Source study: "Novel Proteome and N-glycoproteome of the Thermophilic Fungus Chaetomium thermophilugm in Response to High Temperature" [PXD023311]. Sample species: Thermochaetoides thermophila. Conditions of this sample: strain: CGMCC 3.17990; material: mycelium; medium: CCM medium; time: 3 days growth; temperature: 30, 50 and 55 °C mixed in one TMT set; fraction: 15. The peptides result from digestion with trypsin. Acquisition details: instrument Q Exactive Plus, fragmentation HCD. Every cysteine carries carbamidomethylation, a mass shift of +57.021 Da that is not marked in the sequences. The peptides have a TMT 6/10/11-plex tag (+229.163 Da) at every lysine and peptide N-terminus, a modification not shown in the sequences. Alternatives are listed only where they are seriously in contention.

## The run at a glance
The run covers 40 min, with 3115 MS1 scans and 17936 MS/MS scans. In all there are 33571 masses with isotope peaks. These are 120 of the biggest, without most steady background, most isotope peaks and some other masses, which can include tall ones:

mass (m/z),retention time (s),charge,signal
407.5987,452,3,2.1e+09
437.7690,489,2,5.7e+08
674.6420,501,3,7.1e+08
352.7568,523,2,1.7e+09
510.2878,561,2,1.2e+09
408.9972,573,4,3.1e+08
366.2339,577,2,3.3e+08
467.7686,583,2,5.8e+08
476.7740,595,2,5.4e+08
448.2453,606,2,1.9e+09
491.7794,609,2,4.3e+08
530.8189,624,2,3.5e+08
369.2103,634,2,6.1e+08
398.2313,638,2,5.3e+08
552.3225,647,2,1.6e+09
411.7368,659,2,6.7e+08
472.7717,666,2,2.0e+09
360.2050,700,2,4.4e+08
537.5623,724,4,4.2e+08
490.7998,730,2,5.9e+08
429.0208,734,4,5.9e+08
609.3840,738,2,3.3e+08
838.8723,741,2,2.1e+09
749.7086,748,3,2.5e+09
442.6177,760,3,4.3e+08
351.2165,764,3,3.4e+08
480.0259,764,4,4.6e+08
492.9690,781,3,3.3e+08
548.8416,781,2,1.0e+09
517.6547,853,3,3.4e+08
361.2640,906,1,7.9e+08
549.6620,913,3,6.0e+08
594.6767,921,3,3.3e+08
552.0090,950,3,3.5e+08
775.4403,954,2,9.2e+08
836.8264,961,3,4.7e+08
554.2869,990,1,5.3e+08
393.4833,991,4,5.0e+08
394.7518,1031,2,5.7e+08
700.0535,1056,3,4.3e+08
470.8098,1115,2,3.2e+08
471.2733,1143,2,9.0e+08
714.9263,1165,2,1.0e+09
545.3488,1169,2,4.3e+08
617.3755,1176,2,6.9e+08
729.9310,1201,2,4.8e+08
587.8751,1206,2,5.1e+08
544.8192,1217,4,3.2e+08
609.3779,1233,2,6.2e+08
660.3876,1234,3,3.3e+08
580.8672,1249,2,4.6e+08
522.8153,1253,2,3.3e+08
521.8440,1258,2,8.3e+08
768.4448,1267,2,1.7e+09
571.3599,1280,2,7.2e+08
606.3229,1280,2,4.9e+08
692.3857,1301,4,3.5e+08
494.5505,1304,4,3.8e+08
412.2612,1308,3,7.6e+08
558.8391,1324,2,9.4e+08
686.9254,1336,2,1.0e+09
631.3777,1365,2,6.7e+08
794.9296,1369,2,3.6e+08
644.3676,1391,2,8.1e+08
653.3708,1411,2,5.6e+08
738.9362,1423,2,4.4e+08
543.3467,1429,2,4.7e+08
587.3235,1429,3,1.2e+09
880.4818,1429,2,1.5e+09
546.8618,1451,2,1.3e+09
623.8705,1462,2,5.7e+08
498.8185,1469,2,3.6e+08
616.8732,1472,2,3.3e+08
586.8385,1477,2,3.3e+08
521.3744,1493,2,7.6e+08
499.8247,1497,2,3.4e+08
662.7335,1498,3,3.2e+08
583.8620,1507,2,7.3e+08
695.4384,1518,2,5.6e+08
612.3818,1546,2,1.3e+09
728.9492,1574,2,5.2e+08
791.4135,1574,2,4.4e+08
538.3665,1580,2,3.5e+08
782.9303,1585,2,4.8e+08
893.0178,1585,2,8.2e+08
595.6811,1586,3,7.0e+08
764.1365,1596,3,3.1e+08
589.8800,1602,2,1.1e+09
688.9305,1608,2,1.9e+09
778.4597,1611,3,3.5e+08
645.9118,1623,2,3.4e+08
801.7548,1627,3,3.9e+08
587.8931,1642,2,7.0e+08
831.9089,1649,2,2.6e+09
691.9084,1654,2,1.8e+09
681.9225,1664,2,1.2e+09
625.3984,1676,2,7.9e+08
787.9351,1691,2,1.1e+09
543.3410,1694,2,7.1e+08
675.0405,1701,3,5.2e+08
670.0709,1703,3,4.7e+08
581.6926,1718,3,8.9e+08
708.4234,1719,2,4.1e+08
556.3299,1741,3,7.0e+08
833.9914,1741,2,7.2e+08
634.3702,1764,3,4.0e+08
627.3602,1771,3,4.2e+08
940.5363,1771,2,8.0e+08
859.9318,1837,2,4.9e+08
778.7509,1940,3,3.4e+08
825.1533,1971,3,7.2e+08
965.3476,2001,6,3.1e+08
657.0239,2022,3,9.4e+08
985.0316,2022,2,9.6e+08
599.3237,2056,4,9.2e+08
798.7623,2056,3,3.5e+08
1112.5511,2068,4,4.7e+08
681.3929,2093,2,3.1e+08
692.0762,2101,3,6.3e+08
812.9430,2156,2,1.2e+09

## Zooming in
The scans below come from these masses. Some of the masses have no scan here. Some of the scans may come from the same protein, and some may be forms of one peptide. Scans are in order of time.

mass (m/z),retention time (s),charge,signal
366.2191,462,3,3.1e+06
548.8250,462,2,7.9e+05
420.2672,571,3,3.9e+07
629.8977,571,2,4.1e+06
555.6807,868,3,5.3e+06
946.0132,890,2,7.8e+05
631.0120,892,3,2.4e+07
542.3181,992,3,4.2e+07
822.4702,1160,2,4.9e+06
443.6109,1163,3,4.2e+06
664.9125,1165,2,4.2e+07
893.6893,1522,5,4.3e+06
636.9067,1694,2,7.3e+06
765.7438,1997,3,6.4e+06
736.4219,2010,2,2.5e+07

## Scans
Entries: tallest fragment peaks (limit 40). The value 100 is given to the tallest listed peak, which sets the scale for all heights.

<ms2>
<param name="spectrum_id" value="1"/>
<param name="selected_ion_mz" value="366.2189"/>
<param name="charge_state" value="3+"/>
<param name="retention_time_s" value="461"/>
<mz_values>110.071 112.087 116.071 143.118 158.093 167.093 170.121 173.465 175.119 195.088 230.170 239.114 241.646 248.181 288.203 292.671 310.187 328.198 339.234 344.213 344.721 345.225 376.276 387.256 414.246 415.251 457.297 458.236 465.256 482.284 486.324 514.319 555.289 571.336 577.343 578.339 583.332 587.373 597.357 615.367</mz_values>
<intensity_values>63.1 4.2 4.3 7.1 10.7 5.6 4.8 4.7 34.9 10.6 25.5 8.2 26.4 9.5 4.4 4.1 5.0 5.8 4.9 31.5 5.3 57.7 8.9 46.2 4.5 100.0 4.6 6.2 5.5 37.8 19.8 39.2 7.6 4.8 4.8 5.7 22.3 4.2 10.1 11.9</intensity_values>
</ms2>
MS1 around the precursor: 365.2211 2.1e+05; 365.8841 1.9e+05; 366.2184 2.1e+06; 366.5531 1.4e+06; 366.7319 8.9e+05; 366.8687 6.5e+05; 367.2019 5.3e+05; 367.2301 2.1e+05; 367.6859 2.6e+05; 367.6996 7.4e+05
Peak annotations:
y1: 175.119
y2: 288.203
y3: 345.225
y4: 482.284
y4²⁺: 241.646
y5: 583.332
b2: 344.213
b3: 415.251
b4: 514.319
b5: 615.367
y1-NH3: 158.093
y3-NH3: 328.198
y4-NH3: 465.256
b5-H2O: 597.357
a3: 387.256
a4: 486.324
a5: 587.373
int HG-CO: 167.093
int HG: 195.088
int TH: 239.114
H immonium: 110.071
R-NH3 immonium: 112.087
intact tag: 230.170
Rank 1: GGAVTHGLR
Conf.: 99%
From: dolichyl-phosphate beta-glucosyltransferase (CTHT_0032790, G0S5F6, Chaetomium thermophilum)

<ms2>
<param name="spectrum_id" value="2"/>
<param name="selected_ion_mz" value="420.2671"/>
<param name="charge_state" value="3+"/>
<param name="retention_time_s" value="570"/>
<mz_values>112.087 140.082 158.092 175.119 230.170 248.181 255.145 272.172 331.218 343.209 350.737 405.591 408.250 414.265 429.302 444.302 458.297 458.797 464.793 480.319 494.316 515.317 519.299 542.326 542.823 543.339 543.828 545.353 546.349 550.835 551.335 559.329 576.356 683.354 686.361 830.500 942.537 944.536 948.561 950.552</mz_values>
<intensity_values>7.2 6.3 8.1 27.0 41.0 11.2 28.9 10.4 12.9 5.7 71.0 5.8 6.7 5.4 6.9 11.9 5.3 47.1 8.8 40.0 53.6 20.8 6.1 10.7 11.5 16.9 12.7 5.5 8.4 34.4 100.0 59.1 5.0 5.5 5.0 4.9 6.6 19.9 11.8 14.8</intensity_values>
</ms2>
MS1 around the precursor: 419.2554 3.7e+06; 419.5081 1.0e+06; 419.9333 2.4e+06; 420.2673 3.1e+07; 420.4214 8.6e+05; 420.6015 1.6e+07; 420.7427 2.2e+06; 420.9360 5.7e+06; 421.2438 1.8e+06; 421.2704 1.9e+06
Peak annotations:
y1: 175.119
y2: 272.172
y3: 343.209
y4²⁺: 350.737
y5²⁺: 408.250
y6²⁺: 464.793
b1: 331.218
b2: 444.302
b3: 559.329
b4²⁺: 458.797
b5²⁺: 494.316
y1-NH3: 158.092
y2-NH3: 255.145
prec-H2O³⁺: 414.265
int KA: 429.302
R-NH3 immonium: 112.087
intact tag: 230.170
Rank 1: TIDKAPR
Conf.: 95%
From: 2-isopropylmalate synthase (CTHT_0012270, G0S142, Chaetomium thermophilum)

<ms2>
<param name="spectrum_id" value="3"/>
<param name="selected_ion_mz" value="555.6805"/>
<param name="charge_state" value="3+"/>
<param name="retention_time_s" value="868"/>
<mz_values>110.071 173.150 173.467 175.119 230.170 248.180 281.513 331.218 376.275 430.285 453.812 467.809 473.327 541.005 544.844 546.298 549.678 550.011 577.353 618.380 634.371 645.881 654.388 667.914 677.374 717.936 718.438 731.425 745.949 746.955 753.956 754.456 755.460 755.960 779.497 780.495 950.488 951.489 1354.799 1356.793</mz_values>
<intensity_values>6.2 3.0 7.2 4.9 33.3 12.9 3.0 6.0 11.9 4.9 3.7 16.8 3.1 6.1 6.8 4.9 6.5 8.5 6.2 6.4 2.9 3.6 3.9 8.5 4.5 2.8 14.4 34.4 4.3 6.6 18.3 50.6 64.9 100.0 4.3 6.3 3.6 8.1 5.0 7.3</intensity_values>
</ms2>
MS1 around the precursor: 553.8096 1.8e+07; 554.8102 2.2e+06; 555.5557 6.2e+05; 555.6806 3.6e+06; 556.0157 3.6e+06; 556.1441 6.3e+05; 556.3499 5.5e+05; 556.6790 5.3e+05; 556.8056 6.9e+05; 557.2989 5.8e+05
Peak annotations:
y1: 376.275
y4: 634.371
y5: 731.425
y7²⁺: 618.380
y8²⁺: 667.914
b1: 331.218
b2: 430.285
b3: 577.353
b4²⁺: 467.809
b6²⁺: 544.844
prec-H2O³⁺: 549.678
intact tag: 230.170
prec-H2O³⁺+i: 550.011
Rank 1: TVFKPGSNK
Conf.: 99%
From: dolichyl-phosphate beta-glucosyltransferase (CTHT_0032790, G0S5F6, Chaetomium thermophilum)

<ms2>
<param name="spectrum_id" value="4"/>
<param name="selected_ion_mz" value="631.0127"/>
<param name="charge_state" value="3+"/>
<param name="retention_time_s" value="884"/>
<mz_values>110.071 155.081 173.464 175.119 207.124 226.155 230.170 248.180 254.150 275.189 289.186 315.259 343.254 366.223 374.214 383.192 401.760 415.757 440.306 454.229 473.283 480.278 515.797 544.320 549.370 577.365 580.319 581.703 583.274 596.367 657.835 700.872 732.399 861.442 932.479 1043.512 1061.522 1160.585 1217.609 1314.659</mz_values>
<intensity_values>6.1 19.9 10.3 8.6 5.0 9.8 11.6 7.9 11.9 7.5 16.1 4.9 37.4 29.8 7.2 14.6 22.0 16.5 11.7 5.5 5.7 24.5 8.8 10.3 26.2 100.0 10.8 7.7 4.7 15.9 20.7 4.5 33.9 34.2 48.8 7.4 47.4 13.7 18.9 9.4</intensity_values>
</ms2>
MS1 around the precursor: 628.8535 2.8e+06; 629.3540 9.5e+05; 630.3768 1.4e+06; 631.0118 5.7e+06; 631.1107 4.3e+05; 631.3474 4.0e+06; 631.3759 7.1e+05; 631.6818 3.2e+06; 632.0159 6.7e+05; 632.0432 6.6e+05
Peak annotations:
y1: 175.119
y3: 374.214
y4: 473.283
y5: 544.320
y7: 732.399
y8: 861.442
y9: 932.479
y10: 1061.522
y11: 1160.585
y12: 1217.609
y13: 1314.659
y13²⁺: 657.835
b1: 343.254
b2: 440.306
b3: 577.365
b3²⁺: 289.186
b5²⁺: 366.223
b6²⁺: 415.757
b7²⁺: 480.278
b8²⁺: 515.797
b9²⁺: 580.319
y10-H2O: 1043.512
b12-H2O²⁺: 700.872
a1: 315.259
a3: 549.370
int PG: 155.081
int PGV: 254.150
int PGVE: 383.192
int PGVEA: 454.229
int PGVEAE: 583.274
H immonium: 110.071
intact tag: 230.170
Rank 1: LPHPGVEAETSAVAQR
Conf.: 99%
From: Dienelactone hydrolase domain-containing protein (CTHT_0051420, G0SDD7, Chaetomium thermophilum)

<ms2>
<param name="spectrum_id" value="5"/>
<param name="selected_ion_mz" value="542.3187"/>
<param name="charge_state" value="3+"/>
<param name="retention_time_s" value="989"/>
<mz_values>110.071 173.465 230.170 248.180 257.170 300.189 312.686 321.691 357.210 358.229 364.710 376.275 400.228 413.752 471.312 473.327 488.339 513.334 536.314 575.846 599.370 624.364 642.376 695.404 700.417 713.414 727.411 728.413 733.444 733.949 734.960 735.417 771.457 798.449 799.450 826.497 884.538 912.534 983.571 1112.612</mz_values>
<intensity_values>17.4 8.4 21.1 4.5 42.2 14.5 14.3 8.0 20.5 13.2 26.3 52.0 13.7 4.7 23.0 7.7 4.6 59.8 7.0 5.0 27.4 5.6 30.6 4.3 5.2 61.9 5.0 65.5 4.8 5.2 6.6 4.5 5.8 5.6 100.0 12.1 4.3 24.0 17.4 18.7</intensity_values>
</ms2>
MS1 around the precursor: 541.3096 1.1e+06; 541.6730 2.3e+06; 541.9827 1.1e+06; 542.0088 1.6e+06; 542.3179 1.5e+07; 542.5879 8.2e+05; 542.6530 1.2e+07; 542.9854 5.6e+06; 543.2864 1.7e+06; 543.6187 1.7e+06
Peak annotations:
y1: 376.275
y2: 513.334
y2²⁺: 257.170
y3: 642.376
y3²⁺: 321.691
y4: 713.414
y4²⁺: 357.210
y5: 826.497
y5²⁺: 413.752
b1: 358.229
b2: 471.312
b3: 599.370
b4: 728.413
b5: 799.450
b6: 912.534
b7: 983.571
b8: 1112.612
y3-H2O: 624.364
y3-H2O²⁺: 312.686
y4-H2O: 695.404
a4: 700.417
a5: 771.457
a6: 884.538
prec-H2O³⁺: 536.314
H immonium: 110.071
intact tag: 230.170
Rank 1: QLQEAIAEHK
Conf.: 99%
From: 26S proteasome regulatory subunit-like protein (CTHT_0044010, G0S8Z7, Chaetomium thermophilum)

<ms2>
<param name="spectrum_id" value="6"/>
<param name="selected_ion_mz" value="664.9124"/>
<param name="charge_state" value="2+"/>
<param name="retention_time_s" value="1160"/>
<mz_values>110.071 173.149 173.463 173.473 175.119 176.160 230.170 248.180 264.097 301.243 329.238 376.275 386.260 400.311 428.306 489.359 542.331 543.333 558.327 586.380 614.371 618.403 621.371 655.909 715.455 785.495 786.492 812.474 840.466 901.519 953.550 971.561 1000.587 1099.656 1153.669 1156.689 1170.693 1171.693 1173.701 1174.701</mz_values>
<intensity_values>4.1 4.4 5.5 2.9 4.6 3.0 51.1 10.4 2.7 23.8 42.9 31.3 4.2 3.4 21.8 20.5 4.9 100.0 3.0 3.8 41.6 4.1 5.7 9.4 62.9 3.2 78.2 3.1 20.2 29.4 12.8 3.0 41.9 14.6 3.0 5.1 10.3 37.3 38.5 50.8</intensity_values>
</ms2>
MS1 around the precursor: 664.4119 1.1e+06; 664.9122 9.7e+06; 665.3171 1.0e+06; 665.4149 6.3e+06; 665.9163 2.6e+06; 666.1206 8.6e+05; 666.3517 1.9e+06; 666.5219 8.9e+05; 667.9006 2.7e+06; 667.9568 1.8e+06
Peak annotations:
y1: 376.275
y2: 489.359
y3: 618.403
y4: 715.455
y5: 786.492
y6: 901.519
y7: 1000.587
b1: 329.238
b2: 428.306
b3: 543.333
b4: 614.371
b6: 840.466
b7: 953.550
a1: 301.243
a2: 400.311
a4: 586.380
a6: 812.474
prec-H2O²⁺: 655.909
intact tag: 230.170
Rank 1: VVDAPEIK
Conf.: 99%
From: 26S proteasome regulatory subunit-like protein (CTHT_0044010, G0S8Z7, Chaetomium thermophilum)

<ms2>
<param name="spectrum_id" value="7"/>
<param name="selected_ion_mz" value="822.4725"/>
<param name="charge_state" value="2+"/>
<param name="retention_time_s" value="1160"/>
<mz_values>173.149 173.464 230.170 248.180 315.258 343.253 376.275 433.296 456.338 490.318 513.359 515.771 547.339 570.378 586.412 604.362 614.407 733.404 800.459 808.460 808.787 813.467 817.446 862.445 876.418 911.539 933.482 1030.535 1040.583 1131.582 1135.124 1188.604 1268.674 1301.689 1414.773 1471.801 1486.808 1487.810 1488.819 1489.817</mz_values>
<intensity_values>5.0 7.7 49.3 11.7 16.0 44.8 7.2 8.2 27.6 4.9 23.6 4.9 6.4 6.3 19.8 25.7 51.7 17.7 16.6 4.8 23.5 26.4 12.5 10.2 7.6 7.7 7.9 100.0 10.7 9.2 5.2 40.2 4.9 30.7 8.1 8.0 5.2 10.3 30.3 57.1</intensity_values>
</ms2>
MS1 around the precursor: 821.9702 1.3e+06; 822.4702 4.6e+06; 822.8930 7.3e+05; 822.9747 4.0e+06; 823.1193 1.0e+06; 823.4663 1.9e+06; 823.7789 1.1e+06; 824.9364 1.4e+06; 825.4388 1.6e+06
Peak annotations:
y1: 376.275
y2: 433.296
y3: 490.318
y4: 547.339
y5: 604.362
y6: 733.404
y7: 862.445
y8: 933.482
y9: 1030.535
y9²⁺: 515.771
y10: 1131.582
y11: 1188.604
y12: 1301.689
b1: 343.253
b2: 456.338
b3: 513.359
b4: 614.407
b7: 911.539
b8: 1040.583
b12: 1268.674
a1: 315.258
a4: 586.412
prec-H2O²⁺: 813.467
intact tag: 230.170
Rank 1: LLGTPAEEGGGGK
Conf.: 99%
From: Peptidase M20 domain-containing protein 2 (CTHT_0068640, G0SH44, Chaetomium thermophilum)

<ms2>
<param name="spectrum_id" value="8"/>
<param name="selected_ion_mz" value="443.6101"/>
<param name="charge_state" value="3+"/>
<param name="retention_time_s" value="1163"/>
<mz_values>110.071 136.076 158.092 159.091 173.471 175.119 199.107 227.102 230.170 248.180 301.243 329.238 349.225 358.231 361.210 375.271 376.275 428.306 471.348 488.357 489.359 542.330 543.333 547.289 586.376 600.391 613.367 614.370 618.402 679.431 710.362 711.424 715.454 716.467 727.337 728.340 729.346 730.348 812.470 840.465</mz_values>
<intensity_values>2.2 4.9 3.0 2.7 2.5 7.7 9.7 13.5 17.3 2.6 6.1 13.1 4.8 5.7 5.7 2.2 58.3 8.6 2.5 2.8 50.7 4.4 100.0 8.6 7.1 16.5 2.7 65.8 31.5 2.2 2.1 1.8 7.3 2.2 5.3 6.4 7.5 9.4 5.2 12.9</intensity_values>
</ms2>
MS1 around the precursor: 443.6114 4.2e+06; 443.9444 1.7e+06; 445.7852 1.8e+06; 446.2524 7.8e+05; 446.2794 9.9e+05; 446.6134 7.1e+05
The same neutral mass as scan 6, in a different charge state and at about the same time. Recurring here: that scan's b2, b3, b4, b6, y1, y2, y3 and y4.
Peak annotations:
y1: 376.275
y2: 489.359
y3: 618.402
y4: 715.454
y4²⁺: 358.231
b1: 329.238
b2: 428.306
b3: 543.333
b4: 614.370
b5: 711.424
b6: 840.465
y2-H2O: 471.348
y3-H2O: 600.391
y4-H2O²⁺: 349.225
a1: 301.243
a4: 586.376
a6: 812.470
int PE-CO: 199.107
int PE: 227.102
intact tag: 230.170
Rank 1: VVDAPEIK
Conf.: 99%
From: 26S proteasome regulatory subunit-like protein (CTHT_0044010, G0S8Z7, Chaetomium thermophilum)

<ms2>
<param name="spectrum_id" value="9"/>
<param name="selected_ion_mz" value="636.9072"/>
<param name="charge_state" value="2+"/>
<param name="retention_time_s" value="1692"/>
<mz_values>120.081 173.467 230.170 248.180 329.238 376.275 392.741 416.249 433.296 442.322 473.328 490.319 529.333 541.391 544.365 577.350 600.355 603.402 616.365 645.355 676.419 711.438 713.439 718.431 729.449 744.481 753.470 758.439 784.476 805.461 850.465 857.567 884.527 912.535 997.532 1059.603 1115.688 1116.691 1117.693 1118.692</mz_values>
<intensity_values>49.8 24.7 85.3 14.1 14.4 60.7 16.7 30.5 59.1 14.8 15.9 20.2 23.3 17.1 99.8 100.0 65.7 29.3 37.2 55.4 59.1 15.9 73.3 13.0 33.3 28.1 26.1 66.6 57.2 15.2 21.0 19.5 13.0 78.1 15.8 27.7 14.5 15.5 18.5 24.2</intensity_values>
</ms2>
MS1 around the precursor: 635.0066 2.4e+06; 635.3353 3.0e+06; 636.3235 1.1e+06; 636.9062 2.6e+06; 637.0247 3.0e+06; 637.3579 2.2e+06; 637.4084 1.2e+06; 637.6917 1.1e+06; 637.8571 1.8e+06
Peak annotations:
y1: 376.275
y3: 544.365
y5: 744.481
y6: 857.567
b1: 416.249
b2: 529.333
b3: 616.365
b4: 729.449
b4-H2O: 711.438
intact tag: 230.170
Rank 1: WLSIPAK
Conf.: 99%
From: fructose-2,6-bisphosphate 2-phosphatase (CTHT_0000660, G0RYV0, Chaetomium thermophilum)

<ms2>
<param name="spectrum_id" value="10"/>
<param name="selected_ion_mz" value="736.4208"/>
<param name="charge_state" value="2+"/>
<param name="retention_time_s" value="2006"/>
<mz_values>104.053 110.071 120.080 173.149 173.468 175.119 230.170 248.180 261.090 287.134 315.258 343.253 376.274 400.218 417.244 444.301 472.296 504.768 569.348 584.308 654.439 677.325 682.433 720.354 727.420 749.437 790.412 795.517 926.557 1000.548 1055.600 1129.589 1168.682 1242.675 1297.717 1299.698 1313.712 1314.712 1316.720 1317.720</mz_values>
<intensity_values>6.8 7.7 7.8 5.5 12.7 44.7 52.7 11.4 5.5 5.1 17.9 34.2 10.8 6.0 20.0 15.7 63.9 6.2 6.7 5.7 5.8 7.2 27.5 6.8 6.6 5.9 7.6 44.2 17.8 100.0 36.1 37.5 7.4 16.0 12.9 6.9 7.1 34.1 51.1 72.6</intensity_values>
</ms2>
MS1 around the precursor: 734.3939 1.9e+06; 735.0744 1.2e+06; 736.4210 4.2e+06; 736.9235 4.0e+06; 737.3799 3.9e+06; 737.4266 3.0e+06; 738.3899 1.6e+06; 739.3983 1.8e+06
Peak annotations:
y1: 175.119
y3: 417.244
y5: 677.325
y6: 790.412
y8: 1000.548
y9: 1129.589
b1: 343.253
b2: 472.296
b3: 569.348
b4: 682.433
b5: 795.517
b6: 926.557
b7: 1055.600
b8: 1168.682
b9: 1297.717
y2-NH3: 287.134
y3-NH3: 400.218
a1: 315.258
a2: 444.301
a4: 654.439
prec-H2O²⁺: 727.420
int ME: 261.090
int PIIME: 584.308
M immonium: 104.053
intact tag: 230.170
Rank 1: LEPIIMELER
Conf.: 99%
From: fructose-2,6-bisphosphate 2-phosphatase (CTHT_0000660, G0RYV0, Chaetomium thermophilum)

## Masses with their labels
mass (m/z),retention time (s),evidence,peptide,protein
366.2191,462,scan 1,GGAVTHGLR,dolichyl-phosphate beta-glucosyltransferase (G0S5F6)
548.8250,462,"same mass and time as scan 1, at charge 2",GGAVTHGLR,dolichyl-phosphate beta-glucosyltransferase (G0S5F6)
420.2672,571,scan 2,TIDKAPR,2-isopropylmalate synthase (G0S142)
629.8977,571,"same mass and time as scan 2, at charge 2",TIDKAPR,2-isopropylmalate synthase (G0S142)
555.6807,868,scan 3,TVFKPGSNK,dolichyl-phosphate beta-glucosyltransferase (G0S5F6)
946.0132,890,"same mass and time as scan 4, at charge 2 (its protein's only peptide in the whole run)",LPHPGVEAETSAVAQR,Dienelactone hydrolase domain-containing protein (G0SDD7) (rests on one peptide)
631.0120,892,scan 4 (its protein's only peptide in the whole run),LPHPGVEAETSAVAQR,Dienelactone hydrolase domain-containing protein (G0SDD7) (rests on one peptide)
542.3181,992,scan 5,QLQEAIAEHK,26S proteasome regulatory subunit-like protein (G0S8Z7)
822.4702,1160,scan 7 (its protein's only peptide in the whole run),LLGTPAEEGGGGK,Peptidase M20 domain-containing protein 2 (G0SH44) (rests on one peptide)
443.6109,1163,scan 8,VVDAPEIK,26S proteasome regulatory subunit-like protein (G0S8Z7)
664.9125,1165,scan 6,VVDAPEIK,26S proteasome regulatory subunit-like protein (G0S8Z7)
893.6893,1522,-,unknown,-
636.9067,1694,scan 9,WLSIPAK,"fructose-2,6-bisphosphate 2-phosphatase (G0RYV0)"
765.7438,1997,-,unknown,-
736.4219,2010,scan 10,LEPIIMELER,"fructose-2,6-bisphosphate 2-phosphatase (G0RYV0)"

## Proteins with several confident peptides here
- Scans 1 and 3: 2 peptides of dolichyl-phosphate beta-glucosyltransferase (CTHT_0032790, G0S5F6, Chaetomium thermophilum). These scans cover residues 176-184 and 242-250 of its 438 residues.
- Scans 5, 6 and 8: 2 peptides of 26S proteasome regulatory subunit-like protein (CTHT_0044010, G0S8Z7, Chaetomium thermophilum). These scans cover residues 38-47 and 279-286 of its 495 residues.
- Scans 9 and 10: 2 peptides of fructose-2,6-bisphosphate 2-phosphatase (CTHT_0000660, G0RYV0, Chaetomium thermophilum). These scans cover residues 42-48 and 354-363 of its 444 residues.